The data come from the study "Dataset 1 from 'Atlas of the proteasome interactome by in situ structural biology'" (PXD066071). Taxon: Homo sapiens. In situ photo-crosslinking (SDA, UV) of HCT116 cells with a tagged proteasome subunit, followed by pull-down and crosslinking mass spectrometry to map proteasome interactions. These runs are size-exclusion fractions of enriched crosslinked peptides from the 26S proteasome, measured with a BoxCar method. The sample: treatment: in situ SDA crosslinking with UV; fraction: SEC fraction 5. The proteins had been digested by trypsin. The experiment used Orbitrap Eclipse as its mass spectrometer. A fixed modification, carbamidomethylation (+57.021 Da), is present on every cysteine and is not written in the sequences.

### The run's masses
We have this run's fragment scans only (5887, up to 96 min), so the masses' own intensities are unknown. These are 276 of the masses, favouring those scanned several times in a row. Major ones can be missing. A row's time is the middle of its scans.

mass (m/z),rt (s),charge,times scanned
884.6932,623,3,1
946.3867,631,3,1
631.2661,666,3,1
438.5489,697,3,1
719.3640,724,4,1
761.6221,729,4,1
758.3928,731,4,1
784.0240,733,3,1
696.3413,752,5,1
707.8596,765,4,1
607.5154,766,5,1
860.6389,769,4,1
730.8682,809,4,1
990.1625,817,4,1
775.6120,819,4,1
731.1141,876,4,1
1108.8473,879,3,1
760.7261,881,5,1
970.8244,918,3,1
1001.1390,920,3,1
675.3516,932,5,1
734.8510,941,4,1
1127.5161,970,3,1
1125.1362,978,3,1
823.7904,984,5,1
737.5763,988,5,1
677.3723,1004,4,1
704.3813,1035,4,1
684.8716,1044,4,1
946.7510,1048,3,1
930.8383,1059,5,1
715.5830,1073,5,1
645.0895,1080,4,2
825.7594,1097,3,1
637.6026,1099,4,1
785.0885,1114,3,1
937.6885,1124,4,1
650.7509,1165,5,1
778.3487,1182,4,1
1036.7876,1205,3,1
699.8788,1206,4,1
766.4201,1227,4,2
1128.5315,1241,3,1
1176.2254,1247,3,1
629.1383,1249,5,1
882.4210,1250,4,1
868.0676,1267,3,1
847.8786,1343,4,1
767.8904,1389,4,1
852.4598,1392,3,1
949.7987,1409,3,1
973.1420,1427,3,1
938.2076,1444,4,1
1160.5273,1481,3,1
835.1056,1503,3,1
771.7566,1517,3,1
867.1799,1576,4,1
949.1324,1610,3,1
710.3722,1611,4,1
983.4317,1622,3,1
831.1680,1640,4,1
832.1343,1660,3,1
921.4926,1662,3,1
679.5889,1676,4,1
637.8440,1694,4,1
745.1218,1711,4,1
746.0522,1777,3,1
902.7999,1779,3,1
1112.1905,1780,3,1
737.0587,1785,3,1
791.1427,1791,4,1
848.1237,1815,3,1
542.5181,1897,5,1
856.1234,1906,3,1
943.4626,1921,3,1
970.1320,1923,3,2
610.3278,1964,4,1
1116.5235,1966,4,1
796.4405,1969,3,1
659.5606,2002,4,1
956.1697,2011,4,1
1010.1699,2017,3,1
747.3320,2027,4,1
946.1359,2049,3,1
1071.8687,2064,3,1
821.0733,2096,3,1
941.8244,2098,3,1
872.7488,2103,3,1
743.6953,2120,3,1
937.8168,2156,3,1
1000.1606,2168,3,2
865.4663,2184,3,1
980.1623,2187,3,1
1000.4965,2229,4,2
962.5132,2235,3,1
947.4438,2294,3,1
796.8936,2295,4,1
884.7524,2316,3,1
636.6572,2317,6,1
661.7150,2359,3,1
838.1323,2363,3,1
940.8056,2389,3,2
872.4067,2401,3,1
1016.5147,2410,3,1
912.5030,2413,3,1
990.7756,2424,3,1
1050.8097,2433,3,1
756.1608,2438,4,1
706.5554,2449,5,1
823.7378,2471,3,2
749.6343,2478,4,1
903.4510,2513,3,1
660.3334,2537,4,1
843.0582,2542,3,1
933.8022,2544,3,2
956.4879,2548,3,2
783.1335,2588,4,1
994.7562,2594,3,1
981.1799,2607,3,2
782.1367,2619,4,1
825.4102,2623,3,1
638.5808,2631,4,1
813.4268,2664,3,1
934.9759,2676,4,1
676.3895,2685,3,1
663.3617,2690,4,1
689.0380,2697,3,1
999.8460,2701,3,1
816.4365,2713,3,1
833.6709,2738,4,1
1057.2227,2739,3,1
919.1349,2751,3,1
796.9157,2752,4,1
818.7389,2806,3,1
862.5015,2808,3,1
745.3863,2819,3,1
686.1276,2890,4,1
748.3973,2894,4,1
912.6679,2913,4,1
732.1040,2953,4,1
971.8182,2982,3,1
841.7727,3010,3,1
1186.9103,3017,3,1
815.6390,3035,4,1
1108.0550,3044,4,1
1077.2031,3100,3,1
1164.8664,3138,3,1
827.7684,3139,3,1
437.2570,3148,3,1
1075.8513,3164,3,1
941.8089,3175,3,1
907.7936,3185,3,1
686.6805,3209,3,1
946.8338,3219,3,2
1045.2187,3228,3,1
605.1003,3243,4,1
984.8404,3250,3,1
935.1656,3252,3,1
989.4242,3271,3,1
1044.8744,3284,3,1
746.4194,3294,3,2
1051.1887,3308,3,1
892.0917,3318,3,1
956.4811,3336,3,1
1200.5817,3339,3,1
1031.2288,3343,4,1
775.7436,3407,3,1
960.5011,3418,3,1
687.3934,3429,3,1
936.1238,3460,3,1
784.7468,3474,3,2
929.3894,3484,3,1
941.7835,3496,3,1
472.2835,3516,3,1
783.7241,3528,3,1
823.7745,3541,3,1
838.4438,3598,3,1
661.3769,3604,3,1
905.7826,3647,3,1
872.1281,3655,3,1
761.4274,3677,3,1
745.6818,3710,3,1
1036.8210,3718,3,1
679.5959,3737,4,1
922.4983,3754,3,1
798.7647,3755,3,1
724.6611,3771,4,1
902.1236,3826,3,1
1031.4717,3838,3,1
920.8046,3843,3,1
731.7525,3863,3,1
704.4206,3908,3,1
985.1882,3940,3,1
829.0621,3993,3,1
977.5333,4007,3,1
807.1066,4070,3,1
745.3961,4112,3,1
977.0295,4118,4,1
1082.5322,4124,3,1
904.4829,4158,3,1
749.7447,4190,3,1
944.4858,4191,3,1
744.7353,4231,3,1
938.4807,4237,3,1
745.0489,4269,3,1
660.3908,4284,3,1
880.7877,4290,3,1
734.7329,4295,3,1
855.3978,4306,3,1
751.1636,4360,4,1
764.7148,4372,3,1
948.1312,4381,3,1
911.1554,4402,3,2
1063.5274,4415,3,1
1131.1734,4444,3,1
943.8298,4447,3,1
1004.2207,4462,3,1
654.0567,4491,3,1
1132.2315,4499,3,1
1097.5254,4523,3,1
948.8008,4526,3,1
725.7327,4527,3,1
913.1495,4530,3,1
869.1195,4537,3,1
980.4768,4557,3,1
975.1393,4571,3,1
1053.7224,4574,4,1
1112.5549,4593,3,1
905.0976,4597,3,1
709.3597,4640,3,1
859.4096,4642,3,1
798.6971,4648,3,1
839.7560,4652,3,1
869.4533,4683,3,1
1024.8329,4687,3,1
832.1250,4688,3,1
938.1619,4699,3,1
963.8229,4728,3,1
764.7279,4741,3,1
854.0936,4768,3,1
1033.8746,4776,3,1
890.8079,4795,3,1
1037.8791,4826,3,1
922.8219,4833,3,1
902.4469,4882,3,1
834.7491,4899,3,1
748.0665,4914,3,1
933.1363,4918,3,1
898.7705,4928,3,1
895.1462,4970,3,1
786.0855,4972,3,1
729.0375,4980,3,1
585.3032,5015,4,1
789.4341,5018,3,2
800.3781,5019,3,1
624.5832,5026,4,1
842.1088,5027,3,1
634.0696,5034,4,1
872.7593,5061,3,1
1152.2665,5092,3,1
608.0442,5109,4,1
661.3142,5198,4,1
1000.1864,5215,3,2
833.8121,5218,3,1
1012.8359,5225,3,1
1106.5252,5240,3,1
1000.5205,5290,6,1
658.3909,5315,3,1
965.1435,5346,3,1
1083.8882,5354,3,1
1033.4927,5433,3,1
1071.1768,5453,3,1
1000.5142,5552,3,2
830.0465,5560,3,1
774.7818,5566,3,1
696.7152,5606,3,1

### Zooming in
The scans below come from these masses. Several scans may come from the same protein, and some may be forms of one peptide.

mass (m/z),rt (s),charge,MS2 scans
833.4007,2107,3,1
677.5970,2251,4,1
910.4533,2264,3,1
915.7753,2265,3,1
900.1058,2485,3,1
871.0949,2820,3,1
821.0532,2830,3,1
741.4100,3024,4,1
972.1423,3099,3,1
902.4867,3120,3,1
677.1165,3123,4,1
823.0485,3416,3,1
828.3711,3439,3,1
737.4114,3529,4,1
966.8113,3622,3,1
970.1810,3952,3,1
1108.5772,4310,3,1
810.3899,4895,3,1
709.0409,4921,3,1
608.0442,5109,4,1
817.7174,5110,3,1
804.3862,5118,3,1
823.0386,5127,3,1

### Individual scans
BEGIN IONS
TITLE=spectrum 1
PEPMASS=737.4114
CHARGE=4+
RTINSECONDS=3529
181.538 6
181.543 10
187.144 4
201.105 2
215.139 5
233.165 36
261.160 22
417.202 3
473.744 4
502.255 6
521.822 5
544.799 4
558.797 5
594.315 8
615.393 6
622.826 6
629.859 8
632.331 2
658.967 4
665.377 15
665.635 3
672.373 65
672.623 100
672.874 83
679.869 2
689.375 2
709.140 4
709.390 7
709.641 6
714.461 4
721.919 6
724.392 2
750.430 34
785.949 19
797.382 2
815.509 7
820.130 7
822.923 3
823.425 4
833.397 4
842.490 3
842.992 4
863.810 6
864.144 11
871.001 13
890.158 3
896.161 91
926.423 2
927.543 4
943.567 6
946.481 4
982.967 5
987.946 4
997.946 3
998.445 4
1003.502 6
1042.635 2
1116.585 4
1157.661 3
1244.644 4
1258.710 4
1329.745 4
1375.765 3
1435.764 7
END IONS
Plausible peptides:
1) IFPMGDRLYIGLAGLATDVQTVAQRLK [99%]
Source protein: Proteasome subunit beta type-3 (PSMB3, P49720)
Assignments:
mz,ion
233.165,a_2
261.160,b_2
521.822,y_9(2+)
615.393,y_5
629.859,y_11(2+)
632.331,b_11(2+)
665.377,y_12(2+)
672.373,y_25(4+)
672.623,y_25(4+) 13C
672.874,y_25(4+) 13C2
679.869,b_12-18(2+)
709.140,y_26(4+)
709.390,y_26(4+) 13C
709.641,y_26(4+) 13C2
714.461,y_6
721.919,y_13(2+)
724.392,b_13(2+)
750.430,y_14(2+)
785.949,y_15(2+)
815.509,y_7
820.130,y_23(3+)
842.490,y_16(2+)
842.992,y_16(2+) 13C
863.810,y_24(3+)
864.144,y_24(3+) 13C
871.001,y_17(2+)
896.161,y_25(3+)
927.543,y_18(2+)
943.567,y_8
1042.635,y_9
1157.661,y_10
1258.710,y_11
1329.745,y_12

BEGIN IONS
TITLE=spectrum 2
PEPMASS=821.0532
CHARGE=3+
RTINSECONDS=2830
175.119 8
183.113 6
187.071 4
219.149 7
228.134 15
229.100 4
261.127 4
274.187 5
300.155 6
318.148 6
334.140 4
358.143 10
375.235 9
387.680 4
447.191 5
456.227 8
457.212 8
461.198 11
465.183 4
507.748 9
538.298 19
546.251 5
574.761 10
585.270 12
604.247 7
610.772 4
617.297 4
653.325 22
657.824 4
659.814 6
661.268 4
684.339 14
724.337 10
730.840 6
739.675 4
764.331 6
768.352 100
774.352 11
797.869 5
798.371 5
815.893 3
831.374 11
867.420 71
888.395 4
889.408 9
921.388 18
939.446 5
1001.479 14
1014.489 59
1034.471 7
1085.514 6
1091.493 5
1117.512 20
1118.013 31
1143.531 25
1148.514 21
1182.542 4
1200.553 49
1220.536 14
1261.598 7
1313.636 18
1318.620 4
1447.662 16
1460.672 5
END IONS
Plausible peptides:
1) AGVPMEVM(+15.99)GLM(+15.99)LGEFVDDYTVR [99%]
Source protein: 26S proteasome non-ATPase regulatory subunit 14 (PSMD14, O00487)
Assignments:
mz,ion
175.119,y_1
187.071,internal GE
228.134,b_3
229.100,internal PM
261.127,internal LM(+15.99)
274.187,y_2
300.155,internal LGE
318.148,internal M(+15.99)GL
334.140,internal GEF
358.143,internal PME
375.235,y_3
447.191,internal M(+15.99)LGE
456.227,b_5
457.212,internal VPME
465.183,internal M(+15.99)GLM(+15.99)
507.748,y_8(2+)
538.298,y_4
585.270,b_6
604.247,internal PMEVM(+15.99)
653.325,y_5
661.268,internal PMEVM(+15.99)G
684.339,b_7
730.840,y_12(2+)
768.352,y_6
815.893,y_14(2+)
831.374,b_8
867.420,y_7
888.395,b_9
889.408,y_15(2+)
1001.479,b_10
1014.489,y_8
1085.514,y_19-64(2+)
1117.512,y_19(2+)
1118.013,y_19(2+) 13C
1143.531,y_9
1148.514,b_11
1182.542,y_10-18
1200.553,y_10
1261.598,b_12
1313.636,y_11
1318.620,b_13
1447.662,b_14
1460.672,y_12

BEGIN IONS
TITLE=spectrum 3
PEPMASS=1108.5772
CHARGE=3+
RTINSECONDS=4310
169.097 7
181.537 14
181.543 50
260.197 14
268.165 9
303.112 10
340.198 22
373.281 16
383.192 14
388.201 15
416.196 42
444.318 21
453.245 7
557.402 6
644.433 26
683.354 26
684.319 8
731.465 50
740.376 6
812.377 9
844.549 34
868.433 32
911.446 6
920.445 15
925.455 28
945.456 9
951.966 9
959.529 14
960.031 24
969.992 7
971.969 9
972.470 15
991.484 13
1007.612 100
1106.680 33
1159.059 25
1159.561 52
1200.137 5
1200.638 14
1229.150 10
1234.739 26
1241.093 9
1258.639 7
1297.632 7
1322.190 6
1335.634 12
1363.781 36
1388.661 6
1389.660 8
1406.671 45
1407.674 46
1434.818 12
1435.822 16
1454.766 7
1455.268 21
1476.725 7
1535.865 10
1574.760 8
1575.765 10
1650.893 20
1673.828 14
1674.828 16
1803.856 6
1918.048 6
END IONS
Plausible peptides:
1) LGGGMPGLGQGPPTDAPAVDTAEQVYISSLALLK [99%]
Source protein: 26S proteasome non-ATPase regulatory subunit 14 (PSMD14, O00487)
Assignments:
mz,ion
169.097,internal AP
260.197,y_2
268.165,internal PGL
303.112,internal GGGM
373.281,y_3
383.192,internal PAVD
388.201,a_5
416.196,b_5
444.318,y_4
453.245,internal PGLGQ
557.402,y_5
644.433,y_6
683.354,b_8
731.465,y_7
740.376,b_9
844.549,y_8
868.433,b_10
925.455,b_11
959.529,y_18(2+)
960.031,y_18(2+) 13C
1007.612,y_9
1106.680,y_10
1200.137,y_23(2+)
1200.638,y_23(2+) 13C
1234.739,y_11
1335.634,b_15
1363.781,y_12
1388.661,b_16-18
1389.660,b_16-18 13C
1406.671,b_16
1407.674,b_16 13C
1434.818,y_13
1435.822,y_13 13C
1454.766,y_29(2+)
1455.268,y_29(2+) 13C
1535.865,y_14
1574.760,b_18
1575.765,b_18 13C
1650.893,y_15
1673.828,b_19
1674.828,b_19 13C
1918.048,y_18

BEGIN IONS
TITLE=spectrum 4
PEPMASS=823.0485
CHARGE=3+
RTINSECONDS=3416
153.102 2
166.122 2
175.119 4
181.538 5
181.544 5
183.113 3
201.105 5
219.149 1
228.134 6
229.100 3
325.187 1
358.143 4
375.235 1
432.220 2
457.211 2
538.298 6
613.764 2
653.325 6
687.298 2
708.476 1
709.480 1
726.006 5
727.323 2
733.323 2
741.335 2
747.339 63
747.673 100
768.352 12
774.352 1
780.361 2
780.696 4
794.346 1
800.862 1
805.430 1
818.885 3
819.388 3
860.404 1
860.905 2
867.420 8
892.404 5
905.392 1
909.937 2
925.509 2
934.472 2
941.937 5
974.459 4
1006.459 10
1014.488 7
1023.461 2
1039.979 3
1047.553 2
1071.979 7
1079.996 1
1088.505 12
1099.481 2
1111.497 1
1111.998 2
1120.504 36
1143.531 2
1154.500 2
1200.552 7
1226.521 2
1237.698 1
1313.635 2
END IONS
Plausible peptides: no reliable match

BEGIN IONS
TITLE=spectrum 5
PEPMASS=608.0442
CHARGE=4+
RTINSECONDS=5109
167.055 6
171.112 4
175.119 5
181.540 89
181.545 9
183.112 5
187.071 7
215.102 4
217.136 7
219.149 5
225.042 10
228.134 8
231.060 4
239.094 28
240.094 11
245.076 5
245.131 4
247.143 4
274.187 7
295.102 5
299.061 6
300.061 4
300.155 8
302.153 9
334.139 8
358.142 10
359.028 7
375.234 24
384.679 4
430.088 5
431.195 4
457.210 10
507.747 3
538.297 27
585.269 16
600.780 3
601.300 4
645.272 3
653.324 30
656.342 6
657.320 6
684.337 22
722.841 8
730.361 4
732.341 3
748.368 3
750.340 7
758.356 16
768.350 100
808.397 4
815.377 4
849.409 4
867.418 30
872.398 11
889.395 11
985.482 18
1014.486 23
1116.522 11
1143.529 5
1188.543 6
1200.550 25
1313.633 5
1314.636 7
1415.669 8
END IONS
Compared with scan 2, the neutral mass is about 31.99 Da lighter. The peaks in common include scan 2's y_5, y_6, y_7, y_8, y_8(2+), y_9, y_10 and y_11. Moved by the same mass: scan 2's b_11 to 1116.522, b_14 to 1415.669.
Plausible peptides:
1) AGVPMEVMGLMLGEFVDDYTVR [99%]
Source protein: 26S proteasome non-ATPase regulatory subunit 14 (PSMD14, O00487)
Assignments:
mz,ion
171.112,internal GL
175.119,y_1
187.071,internal GE
215.102,internal VD
217.136,internal LM-28
219.149,internal FV-28
228.134,b_3
231.060,internal DD
245.131,internal LM
247.143,internal FV
274.187,y_2
300.155,internal LGE
302.153,internal MGL
334.139,internal GEF
358.142,internal PME
375.234,y_3
384.679,y_6(2+)
431.195,internal MLGE
457.210,internal VPME
507.747,y_8(2+)
538.297,y_4
585.269,b_6
600.780,y_10(2+)
645.272,internal PMEVMG
653.324,y_5
656.342,a_7
657.320,y_11(2+)
684.337,b_7
722.841,y_12(2+)
750.340,y_6-18
768.350,y_6
815.377,b_8
849.409,y_7-18
867.418,y_7
872.398,b_9
985.482,b_10
1014.486,y_8
1116.522,b_11
1143.529,y_9
1200.550,y_10
1313.633,y_11
1314.636,y_11 13C
1415.669,b_14

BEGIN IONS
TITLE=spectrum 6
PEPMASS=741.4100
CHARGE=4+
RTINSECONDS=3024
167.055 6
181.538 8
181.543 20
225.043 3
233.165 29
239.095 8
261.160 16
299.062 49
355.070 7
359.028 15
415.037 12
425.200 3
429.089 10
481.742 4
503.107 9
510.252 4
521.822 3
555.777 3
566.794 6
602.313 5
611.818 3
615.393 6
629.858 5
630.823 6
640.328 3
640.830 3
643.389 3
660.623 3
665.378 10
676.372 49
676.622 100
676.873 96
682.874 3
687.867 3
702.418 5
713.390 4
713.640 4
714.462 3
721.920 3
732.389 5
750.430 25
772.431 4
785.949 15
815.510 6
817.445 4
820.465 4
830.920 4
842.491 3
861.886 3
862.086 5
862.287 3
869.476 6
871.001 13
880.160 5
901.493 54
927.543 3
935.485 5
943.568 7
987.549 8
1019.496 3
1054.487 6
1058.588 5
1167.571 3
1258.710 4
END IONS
Against scan 1, the neutral mass is about 15.99 Da heavier. Recurring here: scan 1's y_11(2+), y_12(2+), y_13(2+), y_14(2+), y_15(2+), y_16(2+), y_17(2+) and y_18(2+). Moved by the same mass, divided by the ion's charge: scan 1's b_11(2+) to 640.328, b_13(2+) to 732.389, y_25(3+) to 901.493, y_25(4+) to 676.372.
Plausible peptides:
1) IFPM(+15.99)GDRLYIGLAGLATDVQTVAQRLK [99%]
Source protein: Proteasome subunit beta type-3 (PSMB3, P49720)
Assignments:
mz,ion
233.165,a_2
261.160,b_2
521.822,y_9(2+)
611.818,b_10(2+)
615.393,y_5
629.858,y_11(2+)
640.328,b_11(2+)
640.830,b_11(2+) 13C
665.378,y_12(2+)
676.372,y_25(4+)
676.622,y_25(4+) 13C
676.873,y_25(4+) 13C2
687.867,b_12-18(2+)
714.462,y_6
721.920,y_13(2+)
732.389,b_13(2+)
750.430,y_14(2+)
785.949,y_15(2+)
815.510,y_7
817.445,b_15(2+)
842.491,y_16(2+)
871.001,y_17(2+)
901.493,y_25(3+)
927.543,y_18(2+)
943.568,y_8
1258.710,y_11

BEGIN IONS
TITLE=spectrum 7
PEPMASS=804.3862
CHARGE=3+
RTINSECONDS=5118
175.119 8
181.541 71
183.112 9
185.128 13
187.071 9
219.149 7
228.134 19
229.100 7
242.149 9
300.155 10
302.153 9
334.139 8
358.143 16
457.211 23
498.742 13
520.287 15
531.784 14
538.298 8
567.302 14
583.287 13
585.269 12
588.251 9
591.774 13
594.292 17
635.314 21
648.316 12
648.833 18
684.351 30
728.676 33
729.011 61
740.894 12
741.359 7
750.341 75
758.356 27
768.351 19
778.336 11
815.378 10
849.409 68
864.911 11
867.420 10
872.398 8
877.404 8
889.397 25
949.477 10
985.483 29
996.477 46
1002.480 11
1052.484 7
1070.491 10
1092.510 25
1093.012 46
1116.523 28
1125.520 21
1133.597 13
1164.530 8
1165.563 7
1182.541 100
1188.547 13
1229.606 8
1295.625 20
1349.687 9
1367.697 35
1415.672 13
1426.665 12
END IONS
Plausible peptides: no reliable match

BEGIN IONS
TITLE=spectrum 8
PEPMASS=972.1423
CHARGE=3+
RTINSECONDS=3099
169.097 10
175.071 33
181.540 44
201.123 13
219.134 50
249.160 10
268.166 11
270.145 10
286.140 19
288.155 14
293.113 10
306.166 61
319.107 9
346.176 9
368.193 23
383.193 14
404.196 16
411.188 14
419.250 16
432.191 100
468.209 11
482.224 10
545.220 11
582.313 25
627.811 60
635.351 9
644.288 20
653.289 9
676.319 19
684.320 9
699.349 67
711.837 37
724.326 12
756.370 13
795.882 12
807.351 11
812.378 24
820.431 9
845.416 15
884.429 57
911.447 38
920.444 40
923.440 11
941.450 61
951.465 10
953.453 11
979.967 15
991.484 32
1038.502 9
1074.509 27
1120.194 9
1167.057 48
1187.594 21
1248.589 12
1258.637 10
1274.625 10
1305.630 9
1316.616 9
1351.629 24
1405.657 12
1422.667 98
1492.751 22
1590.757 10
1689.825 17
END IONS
Plausible peptides:
1) LGGGM(+15.99)PGLGQGPPTDAPAVDTAEQVYISSL [90%]
Source protein: 26S proteasome non-ATPase regulatory subunit 14 (PSMD14, O00487)
Assignments:
mz,ion
169.097,internal AP
175.071,internal SS
201.123,y_2-18
219.134,y_2
268.166,internal PGL
286.140,internal AVD
288.155,y_3-18
306.166,y_3
319.107,internal GGGM(+15.99)
368.193,b_5-64
383.193,internal PAVD
404.196,a_5
411.188,internal PPTD
419.250,y_4
432.191,b_5
482.224,internal PPTDA
582.313,y_5
635.351,b_8-64
699.349,b_8
756.370,b_9
820.431,b_10-64
884.429,b_10
923.440,b_11-18
941.450,b_11
1038.502,b_12
1351.629,b_15
1422.667,b_16
1492.751,y_14
1590.757,b_18
1689.825,b_19

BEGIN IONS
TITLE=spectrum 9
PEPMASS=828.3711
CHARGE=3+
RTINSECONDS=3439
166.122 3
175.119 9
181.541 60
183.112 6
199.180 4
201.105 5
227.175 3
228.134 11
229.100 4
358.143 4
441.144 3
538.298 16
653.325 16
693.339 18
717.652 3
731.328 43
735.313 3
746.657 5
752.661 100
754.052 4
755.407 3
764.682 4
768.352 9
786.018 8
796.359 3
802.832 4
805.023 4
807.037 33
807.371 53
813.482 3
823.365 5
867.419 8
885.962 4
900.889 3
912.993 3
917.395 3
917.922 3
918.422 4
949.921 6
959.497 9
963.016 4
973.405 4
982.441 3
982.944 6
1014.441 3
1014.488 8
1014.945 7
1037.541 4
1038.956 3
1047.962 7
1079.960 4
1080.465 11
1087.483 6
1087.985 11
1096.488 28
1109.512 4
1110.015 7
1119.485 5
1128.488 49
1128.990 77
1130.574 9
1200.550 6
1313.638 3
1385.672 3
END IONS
Relative to scan 2, the neutral mass is about 21.95 Da heavier. Recurring here: that scan's y_1, y_4, y_5, y_6, y_7, y_8, y_10 and y_11. Moved by the same mass, divided by the ion's charge: that scan's y_19(2+) to 1128.488.
Plausible peptides:
1) AGVPMEVMGLM(+15.99)LGEFVDDYTVR + a calcium ion in place of two protons (+37.947 Da) (site open) [60%]
2) AGVPMEVM(+15.99)GLMLGEFVDDYTVR with a calcium ion in place of two protons (+37.947 Da) (unlocalised) [20%]
3) AGVPM(+15.99)EVMGLMLGEFVDDYTVR with a calcium ion in place of two protons (+37.947 Da); the site is not settled [5%]
The peaks do not settle the modification site.
Source protein: 26S proteasome non-ATPase regulatory subunit 14 (PSMD14, O00487)
Assignments under the best match:
mz,ion
175.119,y_1
228.134,b_3
538.298,y_4
653.325,y_5
752.661,y_19(3+)
768.352,y_6
807.037,p-64(3+)
807.371,y_14-17(2+)
867.419,y_7
982.441,y_17-64(2+)
982.944,y_17-64(2+) 13C
1014.441,y_17(2+)
1014.488,y_8
1047.962,y_18-64(2+)
1079.960,y_18(2+)
1080.465,y_18(2+) 13C
1096.488,y_19-64(2+)
1119.485,y_19-18(2+)
1128.488,y_19(2+)
1128.990,y_19(2+) 13C
1200.550,y_10
1313.638,y_11

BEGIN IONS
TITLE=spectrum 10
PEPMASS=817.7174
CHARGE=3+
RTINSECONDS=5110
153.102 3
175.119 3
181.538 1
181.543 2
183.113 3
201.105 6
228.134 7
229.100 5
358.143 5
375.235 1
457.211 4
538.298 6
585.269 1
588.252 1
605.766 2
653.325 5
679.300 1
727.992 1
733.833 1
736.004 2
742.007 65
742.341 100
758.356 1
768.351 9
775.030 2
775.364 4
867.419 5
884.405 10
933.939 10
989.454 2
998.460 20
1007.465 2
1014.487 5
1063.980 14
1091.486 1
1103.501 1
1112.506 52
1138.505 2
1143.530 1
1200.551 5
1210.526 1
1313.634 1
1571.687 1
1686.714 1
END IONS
Plausible peptides: none found

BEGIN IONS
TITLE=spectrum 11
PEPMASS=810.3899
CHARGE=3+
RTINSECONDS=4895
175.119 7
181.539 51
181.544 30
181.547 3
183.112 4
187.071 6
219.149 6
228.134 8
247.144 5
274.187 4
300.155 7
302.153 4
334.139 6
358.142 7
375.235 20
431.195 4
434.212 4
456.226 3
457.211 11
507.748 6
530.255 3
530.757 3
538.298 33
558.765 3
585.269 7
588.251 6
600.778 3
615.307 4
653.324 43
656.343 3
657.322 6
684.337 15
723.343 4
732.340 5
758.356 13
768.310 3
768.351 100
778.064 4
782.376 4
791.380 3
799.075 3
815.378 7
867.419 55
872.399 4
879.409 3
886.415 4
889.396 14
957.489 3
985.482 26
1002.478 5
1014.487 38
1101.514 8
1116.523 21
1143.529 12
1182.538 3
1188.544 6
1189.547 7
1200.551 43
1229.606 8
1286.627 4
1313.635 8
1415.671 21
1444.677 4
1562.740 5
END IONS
Same neutral mass as scan 5, at another charge, but 4 min earlier. The peaks in common include that scan's y_7, y_8, y_8(2+), y_9, y_10, y_10(2+), y_11 and y_11(2+).
Plausible peptides:
1) AGVPMEVMGLMLGEFVDDYTVR [99%]
Source protein: 26S proteasome non-ATPase regulatory subunit 14 (PSMD14, O00487)
Assignments:
mz,ion
175.119,y_1
187.071,internal GE
219.149,internal FV-28
228.134,b_3
247.144,internal FV
274.187,y_2
300.155,internal LGE
302.153,internal MGL
334.139,internal GEF
358.142,internal PME
375.235,y_3
431.195,internal MLGE
434.212,y_7(2+)
456.226,b_5
457.211,internal VPME
507.748,y_8(2+)
538.298,y_4
585.269,b_6
588.251,internal PMEVM
600.778,y_10(2+)
653.324,y_5
656.343,a_7
657.322,y_11(2+)
684.337,b_7
768.351,y_6
815.378,b_8
867.419,y_7
872.399,b_9
957.489,a_10
985.482,b_10
1014.487,y_8
1101.514,y_19(2+)
1116.523,b_11
1143.529,y_9
1182.538,y_10-18
1200.551,y_10
1229.606,b_12
1286.627,b_13
1313.635,y_11
1415.671,b_14
1444.677,y_12
1562.740,b_15

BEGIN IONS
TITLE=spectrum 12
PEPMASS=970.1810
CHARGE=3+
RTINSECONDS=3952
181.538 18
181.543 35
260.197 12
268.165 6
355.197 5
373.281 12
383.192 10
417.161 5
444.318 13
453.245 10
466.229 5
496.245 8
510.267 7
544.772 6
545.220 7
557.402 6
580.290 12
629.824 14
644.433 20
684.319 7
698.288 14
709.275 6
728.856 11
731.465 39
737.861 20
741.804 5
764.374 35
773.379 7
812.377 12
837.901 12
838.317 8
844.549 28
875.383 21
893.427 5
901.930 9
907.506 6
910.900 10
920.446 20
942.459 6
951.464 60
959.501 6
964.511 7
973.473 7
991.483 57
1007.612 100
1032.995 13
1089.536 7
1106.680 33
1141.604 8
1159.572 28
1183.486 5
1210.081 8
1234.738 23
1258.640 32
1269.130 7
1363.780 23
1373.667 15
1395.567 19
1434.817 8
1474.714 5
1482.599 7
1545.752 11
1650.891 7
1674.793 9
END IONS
Compared with scan 3, the neutral mass is about 415.19 Da lighter. Shared peaks include scan 3's y_7, y_8, y_9, y_10, y_11, y_12, y_13 and y_15. Shifted by that mass: that scan's b_8 to 268.165 (b_3 here), b_10 to 453.245 (b_5 here), b_11 to 510.267 (b_6 here), b_15 to 920.446 (b_10 here), b_16 to 991.483 (b_11 here).
Plausible peptides:
1) PGLGQGPPTDAPAVDTAEQVYISSLALLK [99%]
Source protein: 26S proteasome non-ATPase regulatory subunit 14 (PSMD14, O00487)
Assignments:
mz,ion
260.197,y_2
268.165,b_3
373.281,y_3
383.192,internal PAVD
417.161,internal DTAE
444.318,y_4
453.245,b_5
510.267,b_6
557.402,y_5
644.433,y_6
731.465,y_7
844.549,y_8
920.446,b_10
964.511,p-17(3+)
973.473,b_11-18
991.483,b_11
1007.612,y_9
1106.680,y_10
1159.572,b_13
1234.738,y_11
1258.640,b_14
1363.780,y_12
1373.667,b_15
1434.817,y_13
1474.714,b_16
1545.752,b_17
1650.891,y_15
1674.793,b_18

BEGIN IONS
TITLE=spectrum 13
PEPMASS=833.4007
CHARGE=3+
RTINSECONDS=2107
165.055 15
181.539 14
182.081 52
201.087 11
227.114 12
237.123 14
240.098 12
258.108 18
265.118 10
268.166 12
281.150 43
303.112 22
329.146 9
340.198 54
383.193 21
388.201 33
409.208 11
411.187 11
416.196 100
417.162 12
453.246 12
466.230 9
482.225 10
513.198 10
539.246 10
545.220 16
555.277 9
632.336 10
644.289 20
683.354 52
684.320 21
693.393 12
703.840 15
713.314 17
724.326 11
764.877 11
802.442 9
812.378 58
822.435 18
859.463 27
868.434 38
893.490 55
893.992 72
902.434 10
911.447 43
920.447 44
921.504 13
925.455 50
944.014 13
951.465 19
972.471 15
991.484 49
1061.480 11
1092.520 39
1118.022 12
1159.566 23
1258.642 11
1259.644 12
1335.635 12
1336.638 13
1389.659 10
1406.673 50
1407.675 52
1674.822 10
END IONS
Relative to scan 3, the neutral mass is about 825.53 Da lighter. Recurring here: that scan's b_5, b_8, b_10, b_11, b_15 and b_16. Shifted by that mass: that scan's y_9 to 182.081 (y_1 here), y_10 to 281.150 (y_2 here), y_11 to 409.208 (y_3 here), y_18 to 1092.520 (y_10 here).
Plausible peptides:
1) LGGGMPGLGQGPPTDAPAVDTAEQVY [90%]
Source protein: 26S proteasome non-ATPase regulatory subunit 14 (PSMD14, O00487)
Assignments:
mz,ion
182.081,y_1
268.166,internal PGL
281.150,y_2
303.112,internal GGGM
329.146,internal AEQ
383.193,internal PAVD
388.201,a_5
409.208,y_3
411.187,internal PPTD
416.196,b_5
417.162,internal DTAE
453.246,internal PGLGQ
482.225,internal PPTDA
555.277,internal PAVDTA
683.354,b_8
868.434,b_10
925.455,b_11
1092.520,y_10
1335.635,b_15
1336.638,b_15 13C
1406.673,b_16
1407.675,b_16 13C

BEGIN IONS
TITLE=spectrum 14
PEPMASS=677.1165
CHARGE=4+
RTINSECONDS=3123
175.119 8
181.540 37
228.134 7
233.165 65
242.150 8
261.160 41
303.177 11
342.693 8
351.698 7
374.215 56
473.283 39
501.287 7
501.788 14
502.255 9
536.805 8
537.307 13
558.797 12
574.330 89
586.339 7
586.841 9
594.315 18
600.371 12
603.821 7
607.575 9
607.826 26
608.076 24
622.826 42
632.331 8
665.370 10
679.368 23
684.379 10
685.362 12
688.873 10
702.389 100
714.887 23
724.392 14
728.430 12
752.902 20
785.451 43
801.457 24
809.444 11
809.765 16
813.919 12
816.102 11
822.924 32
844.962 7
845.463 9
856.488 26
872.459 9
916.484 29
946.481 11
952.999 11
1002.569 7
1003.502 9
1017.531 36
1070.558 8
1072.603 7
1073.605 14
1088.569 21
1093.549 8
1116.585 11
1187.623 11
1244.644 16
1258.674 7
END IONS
Compared with scan 1, the neutral mass is about 241.18 Da lighter. The peaks in common include that scan's b_2, b_11(2+) and b_13(2+). Moved by the same mass: that scan's y_5 to 374.215 (y_3 here), y_6 to 473.283 (y_4 here), y_7 to 574.330 (y_5 here), y_8 to 702.389 (y_6 here), y_9 to 801.457 (y_7 here).
Plausible peptides:
1) IFPMGDRLYIGLAGLATDVQTVAQR [99%]
Source protein: Proteasome subunit beta type-3 (PSMB3, P49720)
Assignments:
mz,ion
175.119,y_1
228.134,internal VQ
233.165,a_2
242.150,internal GLA
261.160,b_2
303.177,y_2
342.693,y_6-18(2+)
351.698,y_6(2+)
374.215,y_3
473.283,y_4
574.330,y_5
603.821,b_10(2+)
632.331,b_11(2+)
684.379,y_6-18
685.362,y_6-17
688.873,b_12(2+)
702.389,y_6
724.392,b_13(2+)
752.902,b_14(2+)
801.457,y_7
809.444,b_15(2+)
844.962,b_16(2+)
845.463,b_16(2+) 13C
916.484,y_8
952.999,b_18(2+)
1017.531,y_9
1070.558,y_10-18
1088.569,y_10
1093.549,b_9
1258.674,y_12

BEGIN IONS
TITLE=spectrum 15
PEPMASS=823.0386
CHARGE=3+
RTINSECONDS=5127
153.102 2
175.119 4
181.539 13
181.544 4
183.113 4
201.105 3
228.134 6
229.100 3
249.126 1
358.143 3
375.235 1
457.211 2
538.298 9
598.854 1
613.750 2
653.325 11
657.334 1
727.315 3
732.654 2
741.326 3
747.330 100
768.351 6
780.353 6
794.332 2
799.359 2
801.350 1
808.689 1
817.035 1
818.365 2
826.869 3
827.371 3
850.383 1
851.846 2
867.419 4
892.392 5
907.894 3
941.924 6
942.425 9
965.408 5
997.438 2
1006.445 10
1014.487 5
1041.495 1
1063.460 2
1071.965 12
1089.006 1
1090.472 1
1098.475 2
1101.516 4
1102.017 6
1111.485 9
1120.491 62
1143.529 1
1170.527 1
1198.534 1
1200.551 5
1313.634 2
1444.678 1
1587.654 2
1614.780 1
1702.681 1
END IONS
Plausible peptides: no confident match

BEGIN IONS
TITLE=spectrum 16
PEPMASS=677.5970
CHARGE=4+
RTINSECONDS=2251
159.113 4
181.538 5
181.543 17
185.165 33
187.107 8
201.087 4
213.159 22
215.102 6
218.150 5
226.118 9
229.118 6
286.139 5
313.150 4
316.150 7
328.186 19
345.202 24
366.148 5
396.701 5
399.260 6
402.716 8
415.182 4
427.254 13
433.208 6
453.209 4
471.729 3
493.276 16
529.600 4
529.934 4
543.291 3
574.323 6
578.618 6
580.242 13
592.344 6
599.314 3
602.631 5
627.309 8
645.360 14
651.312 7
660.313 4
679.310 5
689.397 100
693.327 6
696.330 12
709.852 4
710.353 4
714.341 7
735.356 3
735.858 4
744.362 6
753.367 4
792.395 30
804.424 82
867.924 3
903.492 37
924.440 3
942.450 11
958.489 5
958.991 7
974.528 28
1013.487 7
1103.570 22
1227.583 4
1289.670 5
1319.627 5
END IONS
Plausible peptides:
1) VIDVFAM(+15.99)PQSGTGVSVEAVDPVFQAK [99%]
Source protein: 26S proteasome non-ATPase regulatory subunit 14 (PSMD14, O00487)
Assignments:
mz,ion
159.113,internal VS-28
185.165,a_2
187.107,internal VS
201.087,internal EA
213.159,b_2
215.102,internal DV
218.150,y_2
226.118,internal PQ
229.118,internal ID
286.139,internal AVD
313.150,internal PQS
316.150,internal SVE
328.186,b_3
345.202,y_6(2+)
366.148,internal FAM(+15.99)
399.260,a_4
402.716,y_7(2+)
415.182,internal EAVD
427.254,b_4
433.208,internal DVFA
493.276,y_4
543.291,internal PVFQA
574.323,b_5
592.344,y_5
645.360,b_6
689.397,y_6
792.395,b_7
804.424,y_7
903.492,y_8
958.489,y_19(2+)
958.991,y_19(2+) 13C
974.528,y_9
1103.570,y_10
1289.670,y_12
1319.627,b_13

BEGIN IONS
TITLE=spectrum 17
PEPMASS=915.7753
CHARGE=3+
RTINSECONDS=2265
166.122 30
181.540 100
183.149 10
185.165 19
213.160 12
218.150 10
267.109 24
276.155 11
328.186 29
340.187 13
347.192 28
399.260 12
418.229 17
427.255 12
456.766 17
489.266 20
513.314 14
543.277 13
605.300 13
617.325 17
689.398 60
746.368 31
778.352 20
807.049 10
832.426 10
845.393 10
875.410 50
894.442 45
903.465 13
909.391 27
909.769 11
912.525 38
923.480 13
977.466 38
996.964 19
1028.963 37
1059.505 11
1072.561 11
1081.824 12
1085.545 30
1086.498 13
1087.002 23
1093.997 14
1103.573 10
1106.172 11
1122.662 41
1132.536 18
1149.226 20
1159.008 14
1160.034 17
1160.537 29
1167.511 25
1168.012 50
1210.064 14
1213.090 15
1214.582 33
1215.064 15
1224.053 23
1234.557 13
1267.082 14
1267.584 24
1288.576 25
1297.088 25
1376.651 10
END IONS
Plausible peptides:
1) VIDVFAM(+15.99)PQSGTGVSVEAVDPVFQAK plus a calcium ion in place of two protons (+37.947 Da), site not determined [40%]
Source protein: 26S proteasome non-ATPase regulatory subunit 14 (PSMD14, O00487), if the peptide is right
Assignments:
mz,ion
185.165,a_2
213.160,b_2
218.150,y_2
328.186,b_3
399.260,a_4
427.255,b_4
689.398,y_6
894.442,p-64(3+)
909.769,p-18(3+)
977.466,y_19(2+)
1086.498,y_21(2+)
1087.002,y_21(2+) 13C
1160.034,y_22(2+)
1160.537,y_22(2+) 13C
1267.082,y_24(2+)
1267.584,y_24(2+) 13C

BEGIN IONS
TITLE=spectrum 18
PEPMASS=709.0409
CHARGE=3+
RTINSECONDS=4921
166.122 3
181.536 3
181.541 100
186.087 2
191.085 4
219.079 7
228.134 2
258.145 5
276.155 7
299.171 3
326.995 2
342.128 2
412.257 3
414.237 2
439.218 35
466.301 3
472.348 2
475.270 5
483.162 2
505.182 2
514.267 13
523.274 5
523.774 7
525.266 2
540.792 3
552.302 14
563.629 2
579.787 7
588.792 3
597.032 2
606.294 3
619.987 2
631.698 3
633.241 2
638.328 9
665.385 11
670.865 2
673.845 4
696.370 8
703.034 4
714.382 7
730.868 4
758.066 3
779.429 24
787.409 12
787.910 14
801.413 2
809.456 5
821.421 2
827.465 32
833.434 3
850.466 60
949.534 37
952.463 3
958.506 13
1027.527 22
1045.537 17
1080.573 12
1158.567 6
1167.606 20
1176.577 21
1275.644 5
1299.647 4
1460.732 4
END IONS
Plausible peptides:
1) (-17.03)-QIKPYTLMSMVANLLYEK [99%]
Source protein: Proteasome subunit beta type-3 (PSMB3, P49720)
Assignments:
mz,ion
186.087,internal AN
191.085,internal MS-28
219.079,internal MS
228.134,internal NL
258.145,y_2-18
276.155,y_2
299.171,internal ANL
412.257,internal ANLL
414.237,b_7(2+)
439.218,y_3
475.270,y_8(2+)
514.267,b_9-18(2+)
523.274,b_9(2+)
540.792,y_9(2+)
552.302,y_4
579.787,b_10-18(2+)
588.792,b_10(2+)
606.294,internal PYTLM
638.328,b_11(2+)
665.385,y_5
673.845,b_12(2+)
696.370,b_6-18
703.034,p-18(3+)
714.382,b_6
730.868,b_13(2+)
779.429,y_6
787.409,b_14(2+)
787.910,b_14(2+) 13C
809.456,b_7-18
827.465,b_7
833.434,y_7-17
850.466,y_7
949.534,y_8
958.506,b_8
1027.527,b_9-18
1045.537,b_9
1080.573,y_9
1158.567,b_10-18
1167.606,y_10
1176.577,b_10
1275.644,b_11
1460.732,b_13

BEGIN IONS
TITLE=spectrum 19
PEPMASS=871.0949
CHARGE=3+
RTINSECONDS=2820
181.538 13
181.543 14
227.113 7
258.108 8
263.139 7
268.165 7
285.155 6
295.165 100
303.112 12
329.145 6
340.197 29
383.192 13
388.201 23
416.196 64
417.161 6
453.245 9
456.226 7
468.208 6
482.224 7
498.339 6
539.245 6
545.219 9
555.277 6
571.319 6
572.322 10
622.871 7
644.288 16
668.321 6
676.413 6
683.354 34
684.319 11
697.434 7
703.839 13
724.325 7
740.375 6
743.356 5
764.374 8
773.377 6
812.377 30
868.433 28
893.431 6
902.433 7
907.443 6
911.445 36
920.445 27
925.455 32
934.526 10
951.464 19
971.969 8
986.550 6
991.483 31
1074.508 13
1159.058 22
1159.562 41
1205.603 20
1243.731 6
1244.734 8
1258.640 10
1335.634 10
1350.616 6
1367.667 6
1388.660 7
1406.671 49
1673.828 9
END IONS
Compared with scan 13, this peptide measures about 113.08 Da heavier. Shared peaks include scan 13's b_5, b_8, b_10, b_11, b_15 and b_16. Moved by the same mass: that scan's y_1 to 295.165 (y_2 here), y_10 to 1205.603 (y_11 here).
Plausible peptides:
1) LGGGMPGLGQGPPTDAPAVDTAEQVYI [90%]
Source protein: 26S proteasome non-ATPase regulatory subunit 14 (PSMD14, O00487)
Assignments:
mz,ion
258.108,internal EQ
263.139,internal VY
268.165,internal PGL
285.155,b_4
295.165,y_2
303.112,internal GGGM
329.145,internal AEQ
383.192,internal PAVD
388.201,a_5
416.196,b_5
417.161,internal DTAE
453.245,internal PGLGQ
482.224,internal PPTDA
555.277,internal PAVDTA
683.354,b_8
740.375,b_9
868.433,b_10
907.443,b_11-18
925.455,b_11
1205.603,y_11
1258.640,y_12-18
1335.634,b_15
1388.660,b_16-18
1406.671,b_16
1673.828,b_19

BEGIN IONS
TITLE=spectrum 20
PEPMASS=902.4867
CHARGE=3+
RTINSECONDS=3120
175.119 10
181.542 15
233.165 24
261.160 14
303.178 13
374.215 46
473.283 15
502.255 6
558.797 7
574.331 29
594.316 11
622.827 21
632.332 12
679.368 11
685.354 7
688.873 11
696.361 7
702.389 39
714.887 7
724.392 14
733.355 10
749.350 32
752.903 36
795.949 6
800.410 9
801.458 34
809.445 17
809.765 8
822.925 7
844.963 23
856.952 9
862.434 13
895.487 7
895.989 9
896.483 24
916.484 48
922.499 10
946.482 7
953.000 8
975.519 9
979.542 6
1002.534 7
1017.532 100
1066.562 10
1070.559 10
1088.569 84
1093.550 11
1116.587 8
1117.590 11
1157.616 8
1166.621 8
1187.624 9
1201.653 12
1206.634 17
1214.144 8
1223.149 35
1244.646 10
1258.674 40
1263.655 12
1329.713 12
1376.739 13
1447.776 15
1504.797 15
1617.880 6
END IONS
Same neutral mass as scan 14, at another charge and at about the same time. Recurring here: scan 14's y_4, y_5, y_6, y_7, y_8, y_9, y_10 and y_12.
Plausible peptides:
1) IFPMGDRLYIGLAGLATDVQTVAQR [99%]
Source protein: Proteasome subunit beta type-3 (PSMB3, P49720)
Assignments:
mz,ion
175.119,y_1
233.165,a_2
261.160,b_2
303.178,y_2
374.215,y_3
473.283,y_4
574.331,y_5
632.332,b_11(2+)
688.873,b_12(2+)
702.389,y_6
724.392,b_13(2+)
752.903,b_14(2+)
801.458,y_7
809.445,b_15(2+)
844.963,b_16(2+)
895.487,b_17(2+)
895.989,b_17(2+) 13C
896.483,p-18(3+)
916.484,y_8
953.000,b_18(2+)
1002.534,b_19(2+)
1017.532,y_9
1066.562,b_20(2+)
1070.559,y_10-18
1088.569,y_10
1093.550,b_9
1157.616,b_22-18(2+)
1166.621,b_22(2+)
1201.653,y_11
1206.634,b_10
1214.144,y_23-18(2+)
1223.149,y_23(2+)
1258.674,y_12
1263.655,b_11
1329.713,y_13
1376.739,b_12
1447.776,b_13
1504.797,b_14
1617.880,b_15

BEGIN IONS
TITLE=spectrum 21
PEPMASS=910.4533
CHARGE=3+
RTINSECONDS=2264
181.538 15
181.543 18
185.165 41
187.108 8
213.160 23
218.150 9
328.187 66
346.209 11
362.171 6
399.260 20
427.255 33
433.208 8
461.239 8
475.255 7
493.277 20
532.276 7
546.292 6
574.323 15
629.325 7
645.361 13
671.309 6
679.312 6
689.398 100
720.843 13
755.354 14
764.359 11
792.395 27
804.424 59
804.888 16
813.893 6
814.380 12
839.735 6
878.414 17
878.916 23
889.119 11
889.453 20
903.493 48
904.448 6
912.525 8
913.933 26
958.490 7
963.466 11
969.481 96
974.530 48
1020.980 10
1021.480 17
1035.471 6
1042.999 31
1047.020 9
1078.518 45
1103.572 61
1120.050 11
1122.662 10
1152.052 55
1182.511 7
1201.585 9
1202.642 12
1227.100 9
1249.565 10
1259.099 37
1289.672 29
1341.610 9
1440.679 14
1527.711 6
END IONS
Plausible peptides: no reliable match

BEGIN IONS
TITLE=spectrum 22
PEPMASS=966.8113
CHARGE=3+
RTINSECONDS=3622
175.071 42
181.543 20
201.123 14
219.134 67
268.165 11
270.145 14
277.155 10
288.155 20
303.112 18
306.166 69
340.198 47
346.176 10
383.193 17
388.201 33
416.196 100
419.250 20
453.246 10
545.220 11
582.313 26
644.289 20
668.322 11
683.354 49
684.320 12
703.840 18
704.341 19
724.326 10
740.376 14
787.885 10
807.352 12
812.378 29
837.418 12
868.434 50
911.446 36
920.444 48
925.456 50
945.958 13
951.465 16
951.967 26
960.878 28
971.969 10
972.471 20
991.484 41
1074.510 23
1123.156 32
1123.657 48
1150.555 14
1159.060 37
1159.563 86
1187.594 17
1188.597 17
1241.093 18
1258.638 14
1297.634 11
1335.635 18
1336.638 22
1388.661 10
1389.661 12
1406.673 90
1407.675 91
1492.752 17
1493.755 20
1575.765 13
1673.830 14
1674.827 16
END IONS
Relative to scan 8, the neutral mass is about 15.99 Da lighter. Shared peaks include scan 8's y_2, y_3, y_4, y_5 and y_14. Moved by the same mass: that scan's b_5 to 416.196, b_8 to 683.354, b_9 to 740.376, b_10 to 868.434, b_11 to 925.456.
Plausible peptides:
1) LGGGMPGLGQGPPTDAPAVDTAEQVYISSL [90%]
Source protein: 26S proteasome non-ATPase regulatory subunit 14 (PSMD14, O00487)
Assignments:
mz,ion
201.123,y_2-18
219.134,y_2
268.165,internal PGL
288.155,y_3-18
303.112,internal GGGM
306.166,y_3
383.193,internal PAVD
388.201,a_5
416.196,b_5
419.250,y_4
453.246,internal PGLGQ
582.313,y_5
683.354,b_8
740.376,b_9
868.434,b_10
925.456,b_11
1335.635,b_15
1336.638,b_15 13C
1388.661,b_16-18
1389.661,b_16-18 13C
1406.673,b_16
1407.675,b_16 13C
1492.752,y_14
1493.755,y_14 13C
1673.830,b_19
1674.827,b_19 13C

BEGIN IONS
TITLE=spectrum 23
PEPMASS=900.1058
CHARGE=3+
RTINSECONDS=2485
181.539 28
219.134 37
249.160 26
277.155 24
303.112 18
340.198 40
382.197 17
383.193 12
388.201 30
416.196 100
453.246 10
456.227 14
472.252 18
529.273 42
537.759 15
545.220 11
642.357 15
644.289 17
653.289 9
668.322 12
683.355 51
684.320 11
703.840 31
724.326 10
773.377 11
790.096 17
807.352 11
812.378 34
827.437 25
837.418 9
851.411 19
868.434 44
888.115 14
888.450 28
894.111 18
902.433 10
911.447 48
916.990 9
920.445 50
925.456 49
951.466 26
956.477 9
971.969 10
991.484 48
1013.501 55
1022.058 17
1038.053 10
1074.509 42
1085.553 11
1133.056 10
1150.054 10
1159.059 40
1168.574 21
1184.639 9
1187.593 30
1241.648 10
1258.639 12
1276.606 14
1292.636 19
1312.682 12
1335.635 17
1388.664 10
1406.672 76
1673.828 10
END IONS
Against scan 19, the neutral mass is about 87.03 Da heavier. Recurring here: that scan's b_5, b_8, b_10, b_11, b_15, b_16 and b_19. Shifted by that mass: that scan's y_2 to 382.197 (y_3 here), y_11 to 1292.636 (y_12 here).
Plausible peptides:
1) LGGGMPGLGQGPPTDAPAVDTAEQVYIS [90%]
Source protein: 26S proteasome non-ATPase regulatory subunit 14 (PSMD14, O00487)
Assignments:
mz,ion
219.134,y_2
303.112,internal GGGM
382.197,y_3
383.193,internal PAVD
388.201,a_5
416.196,b_5
453.246,internal PGLGQ
683.355,b_8
851.411,b_10-17
868.434,b_10
925.456,b_11
1292.636,y_12
1335.635,b_15
1388.664,b_16-18
1406.672,b_16
1673.828,b_19

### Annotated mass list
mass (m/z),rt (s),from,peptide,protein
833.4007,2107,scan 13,LGGGMPGLGQGPPTDAPAVDTAEQVY,PSMD14
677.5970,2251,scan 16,VIDVFAM(+15.99)PQSGTGVSVEAVDPVFQAK,PSMD14
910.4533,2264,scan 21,unknown,-
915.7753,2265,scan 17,"VIDVFAM(+15.99)PQSGTGVSVEAVDPVFQAK, carrying a calcium ion in place of two protons (+37.947 Da) at an undetermined site (only a guess)","PSMD14, if the peptide is right"
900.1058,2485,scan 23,LGGGMPGLGQGPPTDAPAVDTAEQVYIS,PSMD14
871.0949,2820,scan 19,LGGGMPGLGQGPPTDAPAVDTAEQVYI,PSMD14
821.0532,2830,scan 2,AGVPMEVM(+15.99)GLM(+15.99)LGEFVDDYTVR,PSMD14
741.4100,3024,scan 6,IFPM(+15.99)GDRLYIGLAGLATDVQTVAQRLK,PSMB3
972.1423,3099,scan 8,LGGGM(+15.99)PGLGQGPPTDAPAVDTAEQVYISSL,PSMD14
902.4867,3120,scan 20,IFPMGDRLYIGLAGLATDVQTVAQR,PSMB3
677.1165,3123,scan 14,IFPMGDRLYIGLAGLATDVQTVAQR,PSMB3
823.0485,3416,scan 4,unknown,-
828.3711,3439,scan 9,"AGVPMEVMGLM(+15.99)LGEFVDDYTVR, carrying a calcium ion in place of two protons (+37.947 Da) at an undetermined site (site uncertain)",PSMD14
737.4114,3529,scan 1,IFPMGDRLYIGLAGLATDVQTVAQRLK,PSMB3
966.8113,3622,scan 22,LGGGMPGLGQGPPTDAPAVDTAEQVYISSL,PSMD14
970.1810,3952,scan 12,PGLGQGPPTDAPAVDTAEQVYISSLALLK,PSMD14
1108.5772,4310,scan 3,LGGGMPGLGQGPPTDAPAVDTAEQVYISSLALLK,PSMD14
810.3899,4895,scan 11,AGVPMEVMGLMLGEFVDDYTVR,PSMD14
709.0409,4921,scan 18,(-17.03)-QIKPYTLMSMVANLLYEK,PSMB3
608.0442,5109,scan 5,AGVPMEVMGLMLGEFVDDYTVR,PSMD14
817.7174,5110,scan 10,unknown,-
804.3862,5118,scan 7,unknown,-
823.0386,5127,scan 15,unknown,-

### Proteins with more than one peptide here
- Scans 1, 6, 14, 18 and 20: 3 peptides of Proteasome subunit beta type-3 (PSMB3, P49720). These scans cover residues 42-68 and 81-98 of its 205 residues.
- Scans 2, 3, 5, 8, 9, 11, 12, 13, 16, 19, 22 and 23: 8 peptides of 26S proteasome non-ATPase regulatory subunit 14 (PSMD14, O00487). These scans cover residues 7-40 and 47-94 of its 310 residues. Scan 17 may belong here too.